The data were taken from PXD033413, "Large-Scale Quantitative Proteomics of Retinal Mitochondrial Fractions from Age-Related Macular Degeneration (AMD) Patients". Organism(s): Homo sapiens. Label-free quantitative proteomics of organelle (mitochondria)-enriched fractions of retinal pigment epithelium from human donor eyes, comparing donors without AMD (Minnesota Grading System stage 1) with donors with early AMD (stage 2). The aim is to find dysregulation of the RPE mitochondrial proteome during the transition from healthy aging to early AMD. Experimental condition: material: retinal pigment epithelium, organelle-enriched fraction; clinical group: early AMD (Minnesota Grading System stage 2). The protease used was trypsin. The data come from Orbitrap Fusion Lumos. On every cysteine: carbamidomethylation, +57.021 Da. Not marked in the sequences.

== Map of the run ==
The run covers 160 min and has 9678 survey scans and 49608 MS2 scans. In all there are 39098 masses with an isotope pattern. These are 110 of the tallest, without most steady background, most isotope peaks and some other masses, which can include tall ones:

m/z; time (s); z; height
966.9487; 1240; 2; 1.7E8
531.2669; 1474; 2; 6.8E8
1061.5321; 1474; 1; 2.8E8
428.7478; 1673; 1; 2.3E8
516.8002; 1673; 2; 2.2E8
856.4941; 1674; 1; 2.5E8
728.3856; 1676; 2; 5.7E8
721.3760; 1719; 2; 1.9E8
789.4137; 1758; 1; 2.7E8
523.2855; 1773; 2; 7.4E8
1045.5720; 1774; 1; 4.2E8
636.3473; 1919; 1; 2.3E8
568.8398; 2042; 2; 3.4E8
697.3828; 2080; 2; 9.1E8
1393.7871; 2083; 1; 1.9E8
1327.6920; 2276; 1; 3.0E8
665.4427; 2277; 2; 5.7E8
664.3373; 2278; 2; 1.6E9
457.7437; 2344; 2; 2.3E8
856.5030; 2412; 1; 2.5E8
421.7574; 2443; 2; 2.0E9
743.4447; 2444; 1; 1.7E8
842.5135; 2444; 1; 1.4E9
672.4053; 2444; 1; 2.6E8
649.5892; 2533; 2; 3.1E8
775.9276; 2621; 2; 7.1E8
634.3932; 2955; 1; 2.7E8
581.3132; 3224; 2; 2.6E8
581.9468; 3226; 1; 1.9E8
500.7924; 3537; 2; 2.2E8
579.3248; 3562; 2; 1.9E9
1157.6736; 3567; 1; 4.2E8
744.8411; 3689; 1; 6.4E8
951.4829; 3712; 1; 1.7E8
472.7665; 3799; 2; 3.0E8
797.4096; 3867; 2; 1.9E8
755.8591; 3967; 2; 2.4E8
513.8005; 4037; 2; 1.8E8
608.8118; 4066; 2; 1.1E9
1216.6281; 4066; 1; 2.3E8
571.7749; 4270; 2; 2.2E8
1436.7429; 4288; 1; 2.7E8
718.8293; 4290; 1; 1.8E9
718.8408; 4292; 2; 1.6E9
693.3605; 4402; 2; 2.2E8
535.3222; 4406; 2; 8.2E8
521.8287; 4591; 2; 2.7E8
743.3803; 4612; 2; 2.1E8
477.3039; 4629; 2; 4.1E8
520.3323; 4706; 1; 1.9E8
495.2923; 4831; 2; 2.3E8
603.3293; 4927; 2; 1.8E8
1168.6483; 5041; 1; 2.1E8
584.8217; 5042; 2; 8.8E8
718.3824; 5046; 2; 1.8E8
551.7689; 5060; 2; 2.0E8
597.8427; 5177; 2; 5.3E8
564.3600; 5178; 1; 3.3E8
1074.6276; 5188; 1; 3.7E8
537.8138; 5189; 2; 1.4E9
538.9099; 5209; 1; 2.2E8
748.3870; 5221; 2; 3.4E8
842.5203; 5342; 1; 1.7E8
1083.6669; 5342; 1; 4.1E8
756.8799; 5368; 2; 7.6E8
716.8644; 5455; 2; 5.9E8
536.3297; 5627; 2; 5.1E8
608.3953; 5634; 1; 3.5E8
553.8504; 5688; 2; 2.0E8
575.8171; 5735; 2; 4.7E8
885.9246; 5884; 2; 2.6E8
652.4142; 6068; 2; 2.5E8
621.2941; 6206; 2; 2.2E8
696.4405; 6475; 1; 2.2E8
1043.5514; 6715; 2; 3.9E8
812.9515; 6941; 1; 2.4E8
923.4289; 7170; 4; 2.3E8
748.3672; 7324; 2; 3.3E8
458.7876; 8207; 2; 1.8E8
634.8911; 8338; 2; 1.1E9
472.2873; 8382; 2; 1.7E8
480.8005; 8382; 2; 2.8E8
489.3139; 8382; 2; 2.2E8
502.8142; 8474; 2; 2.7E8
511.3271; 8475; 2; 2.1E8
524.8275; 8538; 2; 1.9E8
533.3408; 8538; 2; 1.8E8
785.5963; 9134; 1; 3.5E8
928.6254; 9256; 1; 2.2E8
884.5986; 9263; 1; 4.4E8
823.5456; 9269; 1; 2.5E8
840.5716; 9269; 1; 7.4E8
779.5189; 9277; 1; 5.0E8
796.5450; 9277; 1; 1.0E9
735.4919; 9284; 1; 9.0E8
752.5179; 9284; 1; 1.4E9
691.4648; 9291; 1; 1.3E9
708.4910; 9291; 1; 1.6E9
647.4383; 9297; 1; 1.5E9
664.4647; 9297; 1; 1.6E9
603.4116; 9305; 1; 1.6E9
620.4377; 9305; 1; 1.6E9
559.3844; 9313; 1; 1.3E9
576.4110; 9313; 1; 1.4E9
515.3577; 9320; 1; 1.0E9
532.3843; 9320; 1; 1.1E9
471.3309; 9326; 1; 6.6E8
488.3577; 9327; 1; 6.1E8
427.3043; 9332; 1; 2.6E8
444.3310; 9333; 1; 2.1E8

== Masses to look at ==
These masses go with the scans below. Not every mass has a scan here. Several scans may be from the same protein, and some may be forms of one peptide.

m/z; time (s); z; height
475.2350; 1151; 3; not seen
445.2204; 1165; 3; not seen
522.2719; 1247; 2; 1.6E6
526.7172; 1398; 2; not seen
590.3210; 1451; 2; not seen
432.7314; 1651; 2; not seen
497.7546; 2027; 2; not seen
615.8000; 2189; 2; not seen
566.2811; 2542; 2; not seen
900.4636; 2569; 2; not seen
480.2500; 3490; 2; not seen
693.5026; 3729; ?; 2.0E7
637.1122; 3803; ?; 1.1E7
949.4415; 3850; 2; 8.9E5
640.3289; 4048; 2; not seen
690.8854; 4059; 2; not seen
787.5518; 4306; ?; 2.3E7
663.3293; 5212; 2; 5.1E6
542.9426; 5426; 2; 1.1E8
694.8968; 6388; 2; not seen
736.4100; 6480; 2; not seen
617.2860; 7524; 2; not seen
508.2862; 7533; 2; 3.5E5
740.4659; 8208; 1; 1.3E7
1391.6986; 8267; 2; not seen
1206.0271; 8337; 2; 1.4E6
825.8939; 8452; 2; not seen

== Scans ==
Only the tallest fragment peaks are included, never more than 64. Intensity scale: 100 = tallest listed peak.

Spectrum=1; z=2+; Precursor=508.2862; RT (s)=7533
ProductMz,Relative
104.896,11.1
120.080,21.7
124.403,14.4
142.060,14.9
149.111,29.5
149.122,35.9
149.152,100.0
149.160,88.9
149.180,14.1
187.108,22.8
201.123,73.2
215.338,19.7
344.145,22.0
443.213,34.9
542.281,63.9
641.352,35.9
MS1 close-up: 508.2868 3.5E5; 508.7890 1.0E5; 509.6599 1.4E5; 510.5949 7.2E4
Match: DLDVVVVSVA (medium, 80%); something else (very low, 20%)
Labelled peaks:
m/z 201.123: a2
m/z 344.145: b3
m/z 443.213: b4
m/z 542.281: b5
m/z 641.352: b6

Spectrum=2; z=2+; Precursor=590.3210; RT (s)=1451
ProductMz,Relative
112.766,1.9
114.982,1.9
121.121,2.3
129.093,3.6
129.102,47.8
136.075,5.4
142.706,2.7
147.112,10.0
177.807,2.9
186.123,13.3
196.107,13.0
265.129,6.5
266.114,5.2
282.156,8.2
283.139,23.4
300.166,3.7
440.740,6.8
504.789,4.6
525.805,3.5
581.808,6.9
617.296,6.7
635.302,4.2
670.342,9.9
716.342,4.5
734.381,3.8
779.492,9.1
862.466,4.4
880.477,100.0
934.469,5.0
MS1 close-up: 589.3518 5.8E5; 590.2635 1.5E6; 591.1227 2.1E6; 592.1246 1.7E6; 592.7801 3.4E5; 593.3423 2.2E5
Match: NGKPISSSYVK (high, 99%)
Labelled peaks:
m/z 129.102: y1-H2O
m/z 136.075: imm(Y)
m/z 147.112: y1
m/z 186.123: GK internal
m/z 282.156: b3-H2O
m/z 283.139: b3-NH3
m/z 300.166: b3
m/z 440.740: y8^2
m/z 504.789: y9^2
m/z 581.808: p-NH3^2
m/z 635.302: PISSSY internal
m/z 670.342: y6
m/z 862.466: y8-H2O
m/z 880.477: y8
m/z 934.469: b9

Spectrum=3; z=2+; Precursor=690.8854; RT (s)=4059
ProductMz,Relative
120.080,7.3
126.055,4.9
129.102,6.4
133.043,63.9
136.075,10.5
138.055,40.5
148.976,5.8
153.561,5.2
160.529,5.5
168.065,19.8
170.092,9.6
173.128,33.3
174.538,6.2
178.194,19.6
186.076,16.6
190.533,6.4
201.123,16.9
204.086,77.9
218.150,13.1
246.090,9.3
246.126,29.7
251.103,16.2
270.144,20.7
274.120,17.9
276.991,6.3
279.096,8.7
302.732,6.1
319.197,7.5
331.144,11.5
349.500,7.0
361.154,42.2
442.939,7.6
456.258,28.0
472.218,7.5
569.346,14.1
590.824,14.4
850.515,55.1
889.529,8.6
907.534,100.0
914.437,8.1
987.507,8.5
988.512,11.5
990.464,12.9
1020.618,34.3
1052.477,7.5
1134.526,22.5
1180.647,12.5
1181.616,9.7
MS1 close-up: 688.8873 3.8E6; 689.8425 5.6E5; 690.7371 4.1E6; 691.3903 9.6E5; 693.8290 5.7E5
Match: SLCLGPALIHTAK (high, 99%)
Labelled peaks:
m/z 129.102: y1-H2O
m/z 133.043: imm(C(cam))
m/z 173.128: a2
m/z 201.123: b2
m/z 218.150: y2
m/z 246.126: LC-CO internal
m/z 274.120: LC internal
m/z 319.197: y3
m/z 331.144: CLG internal
m/z 361.154: b3
m/z 456.258: y4
m/z 590.824: y11^2
m/z 850.515: y8
m/z 889.529: y9-H2O
m/z 907.534: y9
m/z 1020.618: y10
m/z 1180.647: y11

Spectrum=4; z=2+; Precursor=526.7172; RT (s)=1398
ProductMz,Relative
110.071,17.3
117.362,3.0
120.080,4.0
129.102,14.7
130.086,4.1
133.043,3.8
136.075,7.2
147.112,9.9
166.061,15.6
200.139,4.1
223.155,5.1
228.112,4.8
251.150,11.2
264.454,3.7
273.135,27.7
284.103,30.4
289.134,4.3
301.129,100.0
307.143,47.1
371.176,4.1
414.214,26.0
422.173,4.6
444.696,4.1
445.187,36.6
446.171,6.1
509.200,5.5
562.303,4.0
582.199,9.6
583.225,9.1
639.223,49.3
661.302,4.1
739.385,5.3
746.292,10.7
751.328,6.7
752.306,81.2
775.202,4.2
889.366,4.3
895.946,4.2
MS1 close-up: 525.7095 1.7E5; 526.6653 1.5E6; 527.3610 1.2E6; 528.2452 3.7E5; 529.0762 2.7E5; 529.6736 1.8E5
Match: YHLGCN(deam)CK (high, 99%)
Labelled peaks:
m/z 110.071: imm(H)
m/z 129.102: y1-H2O
m/z 130.086: y1-NH3
m/z 133.043: imm(C(cam))
m/z 136.075: imm(Y)
m/z 147.112: y1
m/z 223.155: HL-CO internal
m/z 251.150: HL internal
m/z 273.135: a2
m/z 289.134: y2-H2O
m/z 301.129: b2
m/z 307.143: y2
m/z 414.214: b3
m/z 422.173: y3
m/z 445.187: y7^2
m/z 446.171: LGCN(deam) internal
m/z 582.199: y4
m/z 639.223: y5
m/z 746.292: b6
m/z 752.306: y6
m/z 889.366: y7

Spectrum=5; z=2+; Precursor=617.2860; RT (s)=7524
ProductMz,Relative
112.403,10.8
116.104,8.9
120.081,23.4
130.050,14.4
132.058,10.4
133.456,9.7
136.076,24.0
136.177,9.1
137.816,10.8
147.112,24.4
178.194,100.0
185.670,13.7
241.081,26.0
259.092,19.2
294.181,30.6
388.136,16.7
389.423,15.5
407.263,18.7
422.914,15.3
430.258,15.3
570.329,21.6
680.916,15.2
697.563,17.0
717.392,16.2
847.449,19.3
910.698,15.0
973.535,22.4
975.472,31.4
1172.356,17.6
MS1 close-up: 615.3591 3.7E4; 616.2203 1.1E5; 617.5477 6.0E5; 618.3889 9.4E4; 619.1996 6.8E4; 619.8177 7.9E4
Match: (ac)-SEEEFYLFK (high, 99%)
Labelled peaks:
m/z 120.081: imm(F)
m/z 130.050: b1
m/z 136.076: imm(Y)
m/z 147.112: y1
m/z 241.081: b2-H2O
m/z 259.092: b2
m/z 294.181: y2
m/z 388.136: b3
m/z 407.263: y3
m/z 570.329: y4
m/z 717.392: y5
m/z 975.472: y7

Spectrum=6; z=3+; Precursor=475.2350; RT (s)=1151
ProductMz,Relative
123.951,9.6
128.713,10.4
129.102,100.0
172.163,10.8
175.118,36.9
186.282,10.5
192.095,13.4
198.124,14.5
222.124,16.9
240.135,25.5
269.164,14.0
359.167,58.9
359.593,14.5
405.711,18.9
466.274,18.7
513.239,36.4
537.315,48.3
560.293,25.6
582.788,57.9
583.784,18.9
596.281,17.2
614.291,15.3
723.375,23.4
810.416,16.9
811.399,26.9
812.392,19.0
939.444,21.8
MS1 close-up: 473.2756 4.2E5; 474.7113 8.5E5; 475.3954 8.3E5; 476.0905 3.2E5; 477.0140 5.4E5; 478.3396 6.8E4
Match: RSDPGTSGEAYKR (high, 99%)
Labelled peaks:
m/z 175.118: y1
m/z 269.164: y4^2
m/z 359.167: b3
m/z 405.711: y7^2
m/z 466.274: y3
m/z 513.239: b5
m/z 537.315: y4
m/z 596.281: b6-H2O
m/z 614.291: b6
m/z 723.375: y6
m/z 810.416: y7

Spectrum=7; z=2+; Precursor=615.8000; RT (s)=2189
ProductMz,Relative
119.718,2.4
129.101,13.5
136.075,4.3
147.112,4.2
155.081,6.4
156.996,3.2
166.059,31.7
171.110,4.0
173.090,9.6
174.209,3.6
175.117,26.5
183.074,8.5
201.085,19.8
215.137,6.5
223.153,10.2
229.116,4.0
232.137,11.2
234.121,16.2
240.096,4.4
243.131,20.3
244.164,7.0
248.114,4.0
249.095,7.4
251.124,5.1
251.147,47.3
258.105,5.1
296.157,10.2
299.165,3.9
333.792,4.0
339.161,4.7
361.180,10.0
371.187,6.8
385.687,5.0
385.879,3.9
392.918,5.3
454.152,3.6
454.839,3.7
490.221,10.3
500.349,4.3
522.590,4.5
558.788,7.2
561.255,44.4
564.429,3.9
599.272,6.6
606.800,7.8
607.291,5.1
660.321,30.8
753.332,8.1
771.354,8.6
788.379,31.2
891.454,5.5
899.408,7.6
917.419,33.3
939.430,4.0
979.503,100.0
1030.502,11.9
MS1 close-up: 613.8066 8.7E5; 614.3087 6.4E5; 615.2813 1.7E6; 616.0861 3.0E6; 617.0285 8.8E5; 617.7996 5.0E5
Match: EALEQVAEEGR (high, 99%)
Labelled peaks:
m/z 171.110: VA internal
m/z 173.090: a2
m/z 175.117: y1
m/z 183.074: b2-H2O
m/z 201.085: b2
m/z 215.137: LE-CO internal
m/z 232.137: y2
m/z 240.096: EQ-H2O internal
m/z 243.131: LE internal
m/z 258.105: EQ internal
m/z 296.157: b3-H2O
m/z 299.165: QVA internal
m/z 361.180: y3
m/z 371.187: LEQ internal
m/z 385.687: y7-H2O^2
m/z 490.221: y4
m/z 561.255: y5
m/z 660.321: y6
m/z 771.354: y7-NH3
m/z 788.379: y7
m/z 899.408: y8-H2O
m/z 917.419: y8
m/z 1030.502: y9

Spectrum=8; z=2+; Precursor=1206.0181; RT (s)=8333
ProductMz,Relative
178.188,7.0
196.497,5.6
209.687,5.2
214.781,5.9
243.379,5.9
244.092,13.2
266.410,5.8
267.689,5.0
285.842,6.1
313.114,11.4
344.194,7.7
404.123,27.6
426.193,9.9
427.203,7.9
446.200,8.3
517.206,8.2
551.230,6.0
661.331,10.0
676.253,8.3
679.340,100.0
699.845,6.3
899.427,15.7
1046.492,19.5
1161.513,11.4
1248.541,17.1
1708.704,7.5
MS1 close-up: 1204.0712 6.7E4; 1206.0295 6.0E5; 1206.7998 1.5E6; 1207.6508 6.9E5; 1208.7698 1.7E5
Match: NECLWTDMLSNFGYPGYQSK at M+1 (fairly high, 90%)
Labelled peaks:
m/z 244.092: b2
m/z 344.194: y3-H2O
m/z 404.123: b3
m/z 446.200: PGYQ internal
m/z 517.206: b4
m/z 661.331: y6-H2O
m/z 679.340: y6
m/z 899.427: y8
m/z 1046.492: y9

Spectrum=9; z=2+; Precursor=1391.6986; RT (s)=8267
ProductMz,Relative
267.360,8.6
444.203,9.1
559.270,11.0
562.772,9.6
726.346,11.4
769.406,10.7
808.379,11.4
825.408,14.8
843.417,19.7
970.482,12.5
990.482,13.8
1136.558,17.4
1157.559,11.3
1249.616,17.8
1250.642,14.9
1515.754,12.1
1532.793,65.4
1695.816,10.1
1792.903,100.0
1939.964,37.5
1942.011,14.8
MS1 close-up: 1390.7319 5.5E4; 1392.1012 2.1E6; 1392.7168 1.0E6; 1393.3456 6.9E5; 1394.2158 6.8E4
Match: GQLTTDQVFPYPSVLNEEQTQFLK (low, 60%); something else (low, 40%)
Labelled peaks:
m/z 726.346: b7-H2O
m/z 825.408: b8-H2O
m/z 843.417: b8
m/z 970.482: y16^2
m/z 990.482: b9
m/z 1136.558: y9
m/z 1249.616: y10
m/z 1515.754: b14-H2O
m/z 1532.793: y13
m/z 1792.903: y15
m/z 1939.964: y16

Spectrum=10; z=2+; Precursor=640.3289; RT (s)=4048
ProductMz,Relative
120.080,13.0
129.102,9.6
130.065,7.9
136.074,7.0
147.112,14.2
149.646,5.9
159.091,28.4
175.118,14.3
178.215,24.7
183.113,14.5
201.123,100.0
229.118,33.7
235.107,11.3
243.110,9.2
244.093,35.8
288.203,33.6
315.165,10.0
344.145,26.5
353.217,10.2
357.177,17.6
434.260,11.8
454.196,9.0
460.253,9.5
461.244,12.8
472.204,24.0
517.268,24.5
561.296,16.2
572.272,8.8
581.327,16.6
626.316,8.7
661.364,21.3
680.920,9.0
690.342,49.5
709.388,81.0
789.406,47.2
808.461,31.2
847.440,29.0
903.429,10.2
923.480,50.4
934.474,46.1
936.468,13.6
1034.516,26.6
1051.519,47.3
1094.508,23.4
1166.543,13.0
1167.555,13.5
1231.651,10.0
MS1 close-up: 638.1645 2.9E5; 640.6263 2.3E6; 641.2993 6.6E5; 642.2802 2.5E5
Match: DIQDVGAFSTVK (high, 99%)
Labelled peaks:
m/z 120.080: imm(F)
m/z 129.102: y1-H2O
m/z 147.112: y1
m/z 201.123: a2
m/z 229.118: b2
m/z 235.107: FS internal
m/z 244.093: QD internal
m/z 357.177: b3
m/z 434.260: y4
m/z 454.196: b4-H2O
m/z 472.204: b4
m/z 517.268: y10-H2O^2
m/z 581.327: y5
m/z 709.388: y7
m/z 808.461: y8
m/z 923.480: y9
m/z 1034.516: y10-NH3
Further peaks fit a co-eluting peptide: LDDFVETGDIR, charge 2, m/z 640.31; its peaks: y1 175.118, y2 288.203, b3 344.145, y4 460.253, y5 561.296, y6 690.342, y7 789.406

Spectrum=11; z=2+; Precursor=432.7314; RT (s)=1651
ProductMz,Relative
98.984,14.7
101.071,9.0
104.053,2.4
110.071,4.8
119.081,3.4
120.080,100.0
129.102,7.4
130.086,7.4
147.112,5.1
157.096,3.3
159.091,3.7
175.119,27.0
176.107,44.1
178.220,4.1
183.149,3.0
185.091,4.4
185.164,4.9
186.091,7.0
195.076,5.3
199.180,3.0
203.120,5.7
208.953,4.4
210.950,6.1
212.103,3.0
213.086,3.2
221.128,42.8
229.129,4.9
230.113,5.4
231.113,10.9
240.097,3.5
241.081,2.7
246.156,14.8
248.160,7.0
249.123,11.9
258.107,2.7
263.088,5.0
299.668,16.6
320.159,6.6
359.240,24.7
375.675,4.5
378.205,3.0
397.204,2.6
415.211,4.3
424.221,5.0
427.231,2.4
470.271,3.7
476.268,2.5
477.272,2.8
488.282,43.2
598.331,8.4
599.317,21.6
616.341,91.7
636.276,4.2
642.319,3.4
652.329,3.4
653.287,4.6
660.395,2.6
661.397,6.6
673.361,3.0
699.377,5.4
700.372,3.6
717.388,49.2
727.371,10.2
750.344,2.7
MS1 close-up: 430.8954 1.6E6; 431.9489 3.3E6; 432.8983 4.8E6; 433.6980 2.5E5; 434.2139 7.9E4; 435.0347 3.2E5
Match: FTQELAR (high, 99%)
Labelled peaks:
m/z 101.071: imm(Q)
m/z 120.080: imm(F)
m/z 175.119: y1
m/z 212.103: TQ-H2O internal
m/z 221.128: a2
m/z 229.129: y2-NH3
m/z 230.113: TQ internal
m/z 231.113: b2-H2O
m/z 240.097: QE-H2O internal
m/z 246.156: y2
m/z 249.123: b2
m/z 258.107: QE internal
m/z 299.668: y5-H2O^2
m/z 359.240: y3
m/z 424.221: p-NH3^2
m/z 470.271: y4-H2O
m/z 488.282: y4
m/z 598.331: y5-H2O
m/z 599.317: y5-NH3
m/z 616.341: y5
m/z 699.377: y6-H2O
m/z 717.388: y6

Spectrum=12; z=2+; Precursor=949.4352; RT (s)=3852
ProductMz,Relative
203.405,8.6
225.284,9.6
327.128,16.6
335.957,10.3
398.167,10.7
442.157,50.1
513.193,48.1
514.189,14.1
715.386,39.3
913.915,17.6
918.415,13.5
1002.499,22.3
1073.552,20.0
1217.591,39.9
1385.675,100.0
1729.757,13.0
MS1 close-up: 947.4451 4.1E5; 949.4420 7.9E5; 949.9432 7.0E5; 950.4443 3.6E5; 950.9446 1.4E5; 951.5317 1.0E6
Match: APGGDDPAGSAGETPGWLSR (fairly high, 90%)
Labelled peaks:
m/z 327.128: PGGD internal
m/z 398.167: b5
m/z 442.157: PGGDD internal
m/z 513.193: b6
m/z 715.386: y6
m/z 913.915: y19^2
m/z 1002.499: y9
m/z 1073.552: y10
m/z 1217.591: y12
m/z 1385.675: y14
m/z 1729.757: y18

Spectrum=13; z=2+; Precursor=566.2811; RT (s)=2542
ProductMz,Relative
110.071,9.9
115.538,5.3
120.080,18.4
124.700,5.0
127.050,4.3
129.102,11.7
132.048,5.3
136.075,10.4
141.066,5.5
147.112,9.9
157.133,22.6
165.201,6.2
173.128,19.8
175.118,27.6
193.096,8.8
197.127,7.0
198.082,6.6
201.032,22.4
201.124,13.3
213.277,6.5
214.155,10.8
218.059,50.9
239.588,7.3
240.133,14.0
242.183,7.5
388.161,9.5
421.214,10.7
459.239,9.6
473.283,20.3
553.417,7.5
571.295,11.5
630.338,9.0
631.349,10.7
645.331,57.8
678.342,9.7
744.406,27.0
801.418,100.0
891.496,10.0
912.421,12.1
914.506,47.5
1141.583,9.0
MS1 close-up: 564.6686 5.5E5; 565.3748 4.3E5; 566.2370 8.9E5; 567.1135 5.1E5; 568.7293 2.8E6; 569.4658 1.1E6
Match: GCLGVGDNALR (high, 99%)
Labelled peaks:
m/z 175.118: y1
m/z 218.059: b2
m/z 388.161: b4
m/z 473.283: y4
m/z 645.331: y6
m/z 744.406: y7
m/z 801.418: y8
m/z 914.506: y9

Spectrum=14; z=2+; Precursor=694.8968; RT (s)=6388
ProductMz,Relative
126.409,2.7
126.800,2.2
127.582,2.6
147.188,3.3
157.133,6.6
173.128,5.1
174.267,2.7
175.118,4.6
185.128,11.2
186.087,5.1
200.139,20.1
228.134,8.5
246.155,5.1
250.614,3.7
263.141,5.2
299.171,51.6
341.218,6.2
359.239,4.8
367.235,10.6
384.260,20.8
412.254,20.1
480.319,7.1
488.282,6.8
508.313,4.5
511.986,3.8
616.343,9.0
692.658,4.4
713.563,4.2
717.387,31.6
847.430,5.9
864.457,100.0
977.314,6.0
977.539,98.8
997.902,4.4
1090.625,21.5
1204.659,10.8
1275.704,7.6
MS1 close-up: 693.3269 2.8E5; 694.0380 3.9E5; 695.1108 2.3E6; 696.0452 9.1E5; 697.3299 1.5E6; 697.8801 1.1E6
Relative to scan 11, the neutral mass is about 524.33 Da heavier. The peaks in common include scan 11's y1, y2, y3, y4, y5 and y6.
Match: LANILFTQELAR (high, 99%)
Labelled peaks:
m/z 157.133: a2
m/z 175.118: y1
m/z 185.128: b2
m/z 186.087: AN internal
m/z 200.139: NI-CO internal
m/z 228.134: NI internal
m/z 246.155: y2
m/z 299.171: b3
m/z 341.218: NIL internal
m/z 359.239: y3
m/z 384.260: a4
m/z 412.254: b4
m/z 488.282: y4
m/z 508.313: b5-NH3
m/z 616.343: y5
m/z 717.387: y6
m/z 847.430: y7-NH3
m/z 864.457: y7
m/z 977.539: y8
m/z 1090.625: y9
m/z 1204.659: y10
m/z 1275.704: y11

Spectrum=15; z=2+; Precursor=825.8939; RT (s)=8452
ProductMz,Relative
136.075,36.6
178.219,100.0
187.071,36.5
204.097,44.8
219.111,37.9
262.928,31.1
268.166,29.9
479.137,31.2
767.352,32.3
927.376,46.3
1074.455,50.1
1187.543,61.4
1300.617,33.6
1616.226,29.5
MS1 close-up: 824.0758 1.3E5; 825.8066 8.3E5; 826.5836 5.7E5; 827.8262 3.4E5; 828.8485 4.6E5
Match: VPEDPTQCFLLFAN (fairly high, 90%)
Labelled peaks:
m/z 187.071: y2-NH3
m/z 204.097: y2
m/z 219.111: FA internal
m/z 767.352: b7
m/z 927.376: b8
m/z 1074.455: b9
m/z 1187.543: b10
m/z 1300.617: b11

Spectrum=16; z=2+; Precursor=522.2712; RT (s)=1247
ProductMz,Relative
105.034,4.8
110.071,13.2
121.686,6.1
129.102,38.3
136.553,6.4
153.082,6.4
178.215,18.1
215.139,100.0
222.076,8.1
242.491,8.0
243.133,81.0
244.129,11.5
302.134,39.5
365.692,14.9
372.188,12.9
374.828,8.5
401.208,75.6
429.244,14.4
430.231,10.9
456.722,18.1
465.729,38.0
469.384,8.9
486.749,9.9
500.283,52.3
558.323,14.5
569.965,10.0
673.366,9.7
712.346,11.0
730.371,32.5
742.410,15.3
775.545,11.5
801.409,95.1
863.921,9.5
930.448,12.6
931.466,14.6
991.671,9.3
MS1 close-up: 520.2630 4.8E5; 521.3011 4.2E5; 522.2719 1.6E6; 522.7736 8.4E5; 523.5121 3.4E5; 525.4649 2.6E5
Match: LEAGDKKPDA (high, 99%)
Labelled peaks:
m/z 215.139: a2
m/z 243.133: b2
m/z 244.129: DK internal
m/z 302.134: y3
m/z 365.692: y7^2
m/z 372.188: AGDK internal
m/z 401.208: y8^2
m/z 429.244: GDKK internal
m/z 430.231: y4
m/z 456.722: y9-H2O^2
m/z 465.729: y9^2
m/z 558.323: y5
m/z 730.371: y7
m/z 742.410: b7
m/z 801.409: y8
m/z 930.448: y9

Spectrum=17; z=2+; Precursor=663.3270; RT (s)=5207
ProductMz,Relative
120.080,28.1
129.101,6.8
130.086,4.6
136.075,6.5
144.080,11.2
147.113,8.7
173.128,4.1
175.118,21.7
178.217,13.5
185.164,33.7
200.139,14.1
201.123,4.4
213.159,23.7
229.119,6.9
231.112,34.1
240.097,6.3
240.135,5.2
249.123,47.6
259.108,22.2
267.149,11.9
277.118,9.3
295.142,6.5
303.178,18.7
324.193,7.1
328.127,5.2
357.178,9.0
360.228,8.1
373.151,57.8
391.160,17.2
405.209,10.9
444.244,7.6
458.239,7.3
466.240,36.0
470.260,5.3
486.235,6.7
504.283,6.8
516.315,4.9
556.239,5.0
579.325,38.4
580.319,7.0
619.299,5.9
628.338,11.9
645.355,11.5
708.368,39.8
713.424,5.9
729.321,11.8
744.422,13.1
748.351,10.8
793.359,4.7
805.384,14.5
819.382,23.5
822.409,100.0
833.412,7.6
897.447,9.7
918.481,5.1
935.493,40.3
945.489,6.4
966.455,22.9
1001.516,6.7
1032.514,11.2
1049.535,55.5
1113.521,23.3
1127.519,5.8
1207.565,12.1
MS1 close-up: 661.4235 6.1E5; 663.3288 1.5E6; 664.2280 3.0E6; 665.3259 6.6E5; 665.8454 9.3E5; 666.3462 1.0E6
Match: EFNLNELYQR (high, 99%)
Labelled peaks:
m/z 120.080: imm(F)
m/z 136.075: imm(Y)
m/z 175.118: y1
m/z 249.123: a2
m/z 259.108: b2-H2O
m/z 277.118: b2
m/z 303.178: y2
m/z 357.178: LNE internal
m/z 373.151: b3-H2O
m/z 391.160: b3
m/z 466.240: y3
m/z 470.260: LNEL internal
m/z 486.235: b4-H2O
m/z 579.325: y4
m/z 708.368: y5
m/z 729.321: b6-H2O
m/z 805.384: y6-NH3
m/z 822.409: y6
m/z 935.493: y7
m/z 1032.514: y8-NH3
m/z 1049.535: y8
Further peaks fit a co-eluting peptide: LVFFAEDVGSNK, charge 2, m/z 663.34; its peaks: y1 147.113, b2 213.159, b3 360.228, y4 405.209, y6 619.299, y7 748.351, y8 819.382, y9 966.455, y10 1113.521

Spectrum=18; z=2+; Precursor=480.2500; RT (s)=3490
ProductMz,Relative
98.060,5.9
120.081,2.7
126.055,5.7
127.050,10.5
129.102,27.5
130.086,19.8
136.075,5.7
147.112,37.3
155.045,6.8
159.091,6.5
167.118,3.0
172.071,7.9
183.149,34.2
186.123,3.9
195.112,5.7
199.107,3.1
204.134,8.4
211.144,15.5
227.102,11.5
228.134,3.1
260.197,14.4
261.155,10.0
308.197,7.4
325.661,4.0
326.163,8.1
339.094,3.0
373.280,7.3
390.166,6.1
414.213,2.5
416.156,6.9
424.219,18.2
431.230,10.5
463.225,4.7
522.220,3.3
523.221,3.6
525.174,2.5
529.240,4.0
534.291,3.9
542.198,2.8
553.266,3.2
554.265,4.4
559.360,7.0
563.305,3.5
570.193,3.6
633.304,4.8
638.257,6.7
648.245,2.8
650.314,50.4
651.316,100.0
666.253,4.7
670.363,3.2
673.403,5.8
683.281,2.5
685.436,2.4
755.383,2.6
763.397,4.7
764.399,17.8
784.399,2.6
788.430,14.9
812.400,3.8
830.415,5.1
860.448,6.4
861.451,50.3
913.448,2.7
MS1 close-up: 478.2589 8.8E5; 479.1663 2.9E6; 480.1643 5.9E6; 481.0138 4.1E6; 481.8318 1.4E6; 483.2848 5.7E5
Match: GNDNWLIK (high, 99%)
Labelled peaks:
m/z 129.102: y1-H2O
m/z 130.086: y1-NH3
m/z 147.112: y1
m/z 155.045: b2-NH3
m/z 159.091: imm(W)
m/z 172.071: b2
m/z 260.197: y2
m/z 373.280: y3
m/z 414.213: NWL internal
m/z 416.156: DNW internal
m/z 529.240: DNWL internal
m/z 559.360: y4
m/z 570.193: b5-NH3
m/z 673.403: y5
m/z 683.281: b6-NH3
m/z 788.430: y6

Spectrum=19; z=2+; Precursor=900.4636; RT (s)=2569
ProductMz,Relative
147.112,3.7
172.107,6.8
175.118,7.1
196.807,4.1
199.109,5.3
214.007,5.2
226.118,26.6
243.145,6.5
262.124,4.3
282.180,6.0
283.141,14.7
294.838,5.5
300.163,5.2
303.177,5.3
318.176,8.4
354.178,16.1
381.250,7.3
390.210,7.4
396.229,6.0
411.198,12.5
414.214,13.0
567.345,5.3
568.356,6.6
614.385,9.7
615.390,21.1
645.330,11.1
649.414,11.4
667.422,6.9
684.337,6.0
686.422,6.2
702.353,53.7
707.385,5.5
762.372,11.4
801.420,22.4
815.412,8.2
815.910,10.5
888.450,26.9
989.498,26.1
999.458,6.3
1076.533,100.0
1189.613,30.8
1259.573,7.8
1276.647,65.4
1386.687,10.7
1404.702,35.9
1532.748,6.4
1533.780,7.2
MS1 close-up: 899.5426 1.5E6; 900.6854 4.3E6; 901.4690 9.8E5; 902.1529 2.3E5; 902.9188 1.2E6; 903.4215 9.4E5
Match: IGPQQSISTSVGPSASQR (high, 99%)
Labelled peaks:
m/z 175.118: y1
m/z 226.118: PQ internal
m/z 283.141: GPQ internal
m/z 303.177: y2
m/z 354.178: PQQ internal
m/z 390.210: y3
m/z 411.198: GPQQ internal
m/z 645.330: y6
m/z 684.337: y7-H2O
m/z 702.353: y7
m/z 801.420: y8
m/z 815.412: y16^2
m/z 815.910: y16^2 M+1
m/z 888.450: y9
m/z 989.498: y10
m/z 1076.533: y11
m/z 1189.613: y12
m/z 1276.647: y13
m/z 1386.687: y14-H2O
m/z 1404.702: y14
m/z 1532.748: y15

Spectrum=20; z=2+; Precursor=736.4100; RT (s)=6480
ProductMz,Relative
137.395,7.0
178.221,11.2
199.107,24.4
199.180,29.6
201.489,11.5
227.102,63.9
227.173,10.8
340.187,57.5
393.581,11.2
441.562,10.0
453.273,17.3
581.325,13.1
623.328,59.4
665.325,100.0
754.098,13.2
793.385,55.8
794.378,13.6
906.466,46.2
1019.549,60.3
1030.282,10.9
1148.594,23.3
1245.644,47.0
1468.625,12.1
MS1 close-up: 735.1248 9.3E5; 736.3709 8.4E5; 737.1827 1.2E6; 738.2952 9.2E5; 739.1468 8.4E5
Match: LLPELLQPYTER (high, 99%)
Labelled peaks:
m/z 199.107: PE-CO internal
m/z 199.180: a2
m/z 227.102: PE internal
m/z 227.173: b2
m/z 340.187: LPE internal
m/z 453.273: b4
m/z 581.325: PELLQ internal
m/z 623.328: y10^2
m/z 665.325: y5
m/z 793.385: y6
m/z 906.466: y7
m/z 1019.549: y8
m/z 1148.594: y9
m/z 1245.644: y10

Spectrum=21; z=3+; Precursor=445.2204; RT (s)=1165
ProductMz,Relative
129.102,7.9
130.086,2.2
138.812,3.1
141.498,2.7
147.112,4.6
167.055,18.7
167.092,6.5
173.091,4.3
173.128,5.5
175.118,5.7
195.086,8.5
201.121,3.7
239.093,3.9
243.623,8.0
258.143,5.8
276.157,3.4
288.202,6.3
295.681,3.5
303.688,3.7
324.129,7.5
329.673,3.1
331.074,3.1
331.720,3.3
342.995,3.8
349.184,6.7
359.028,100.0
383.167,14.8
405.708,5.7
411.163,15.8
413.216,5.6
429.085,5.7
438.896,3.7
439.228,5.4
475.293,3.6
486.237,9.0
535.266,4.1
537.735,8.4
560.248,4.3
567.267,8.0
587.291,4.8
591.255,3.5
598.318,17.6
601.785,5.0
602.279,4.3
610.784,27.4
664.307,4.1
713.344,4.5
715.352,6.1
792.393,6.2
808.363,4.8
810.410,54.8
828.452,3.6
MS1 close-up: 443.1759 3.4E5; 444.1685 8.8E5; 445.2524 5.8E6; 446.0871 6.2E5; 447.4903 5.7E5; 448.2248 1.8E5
Match: LSEGHPTAQHEK (high, 99%)
Labelled peaks:
m/z 129.102: y1-H2O
m/z 130.086: y1-NH3
m/z 147.112: y1
m/z 173.128: a2
m/z 201.121: b2
m/z 258.143: y2-H2O
m/z 276.157: y2
m/z 324.129: EGH internal
m/z 405.708: y7^2
m/z 411.163: SEGH internal
m/z 413.216: y3
m/z 567.267: y10^2
m/z 601.785: y11-H2O^2
m/z 602.279: y11-NH3^2
m/z 610.784: y11^2
m/z 664.307: PTAQHE internal
m/z 713.344: y6
m/z 792.393: y7-H2O
m/z 810.410: y7

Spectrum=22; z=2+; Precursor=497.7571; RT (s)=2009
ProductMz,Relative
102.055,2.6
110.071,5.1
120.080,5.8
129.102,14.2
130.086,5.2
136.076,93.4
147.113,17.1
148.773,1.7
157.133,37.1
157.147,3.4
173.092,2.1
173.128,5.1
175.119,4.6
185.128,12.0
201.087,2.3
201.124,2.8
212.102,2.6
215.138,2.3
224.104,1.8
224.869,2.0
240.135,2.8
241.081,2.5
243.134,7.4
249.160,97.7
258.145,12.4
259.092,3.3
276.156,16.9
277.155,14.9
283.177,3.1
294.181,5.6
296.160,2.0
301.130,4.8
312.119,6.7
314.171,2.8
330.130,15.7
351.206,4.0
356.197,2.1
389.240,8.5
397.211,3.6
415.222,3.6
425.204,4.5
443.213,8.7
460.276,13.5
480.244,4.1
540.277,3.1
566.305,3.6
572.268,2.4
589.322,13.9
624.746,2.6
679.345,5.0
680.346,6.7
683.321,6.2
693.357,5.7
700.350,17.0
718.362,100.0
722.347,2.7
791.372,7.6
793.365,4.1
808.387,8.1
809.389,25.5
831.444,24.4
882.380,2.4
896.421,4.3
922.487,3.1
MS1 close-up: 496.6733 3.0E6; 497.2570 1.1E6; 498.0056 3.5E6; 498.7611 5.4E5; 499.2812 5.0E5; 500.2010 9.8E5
Match: YIEEAIEK (high, 99%)
Labelled peaks:
m/z 102.055: imm(E)
m/z 129.102: y1-H2O
m/z 130.086: y1-NH3
m/z 136.076: imm(Y)
m/z 147.113: y1
m/z 157.133: AI-CO internal
m/z 173.092: EA-CO internal
m/z 185.128: AI internal
m/z 201.087: EA internal
m/z 215.138: IE-CO internal
m/z 241.081: EE-H2O internal
m/z 243.134: IE internal
m/z 249.160: a2
m/z 258.145: y2-H2O
m/z 259.092: EE internal
m/z 276.156: y2
m/z 277.155: b2
m/z 296.160: EAI-H2O internal
m/z 312.119: EEA-H2O internal
m/z 314.171: EAI internal
m/z 330.130: EEA internal
m/z 389.240: y3
m/z 443.213: IEEA internal
m/z 460.276: y4
m/z 589.322: y5
m/z 700.350: y6-H2O
m/z 718.362: y6
m/z 831.444: y7

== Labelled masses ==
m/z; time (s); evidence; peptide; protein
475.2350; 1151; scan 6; RSDPGTSGEAYKR; PARL
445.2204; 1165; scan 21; LSEGHPTAQHEK; ACADVL
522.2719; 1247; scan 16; LEAGDKKPDA; NDUFS3
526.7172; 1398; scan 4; YHLGCN(deam)CK; TIMP3
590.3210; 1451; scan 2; NGKPISSSYVK; PFKL
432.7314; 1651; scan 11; FTQELAR; RDH11
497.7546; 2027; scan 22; YIEEAIEK; GLUL
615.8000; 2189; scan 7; EALEQVAEEGR; ITPRIP
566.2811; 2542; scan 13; GCLGVGDNALR; FBXL20
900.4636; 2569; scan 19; IGPQQSISTSVGPSASQR; RAB2B
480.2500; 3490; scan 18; GNDNWLIK; PI4K2A
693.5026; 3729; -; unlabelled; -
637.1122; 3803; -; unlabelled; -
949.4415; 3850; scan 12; APGGDDPAGSAGETPGWLSR; SLC18B1
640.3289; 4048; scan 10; DIQDVGAFSTVK; GRK1
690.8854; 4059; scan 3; SLCLGPALIHTAK; SDHC
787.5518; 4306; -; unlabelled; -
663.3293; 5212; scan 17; EFNLNELYQR; TMX2
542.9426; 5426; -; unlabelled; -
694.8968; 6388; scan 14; LANILFTQELAR; RDH11
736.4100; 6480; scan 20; LLPELLQPYTER; COASY
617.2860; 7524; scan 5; (ac)-SEEEFYLFK; OPN1SW
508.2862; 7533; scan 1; DLDVVVVSVA (uncertain); ATL3, if the peptide is right
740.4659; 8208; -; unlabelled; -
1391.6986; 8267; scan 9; GQLTTDQVFPYPSVLNEEQTQFLK (uncertain); ACADVL, if the peptide is right
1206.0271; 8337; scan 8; NECLWTDMLSNFGYPGYQSK at M+1; TIMP3
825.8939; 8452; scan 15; VPEDPTQCFLLFAN; CYB5R1

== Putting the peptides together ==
- Scans 4 and 8: 2 peptides of Metalloproteinase inhibitor 3 (TIMP3, P35625). These scans cover residues 139-146 and 161-180 of its 211 residues.
- Scans 11 and 14: 2 peptides of Retinol dehydrogenase 11 (RDH11, Q8TC12). These scans cover residues 207-218 of its 318 residues.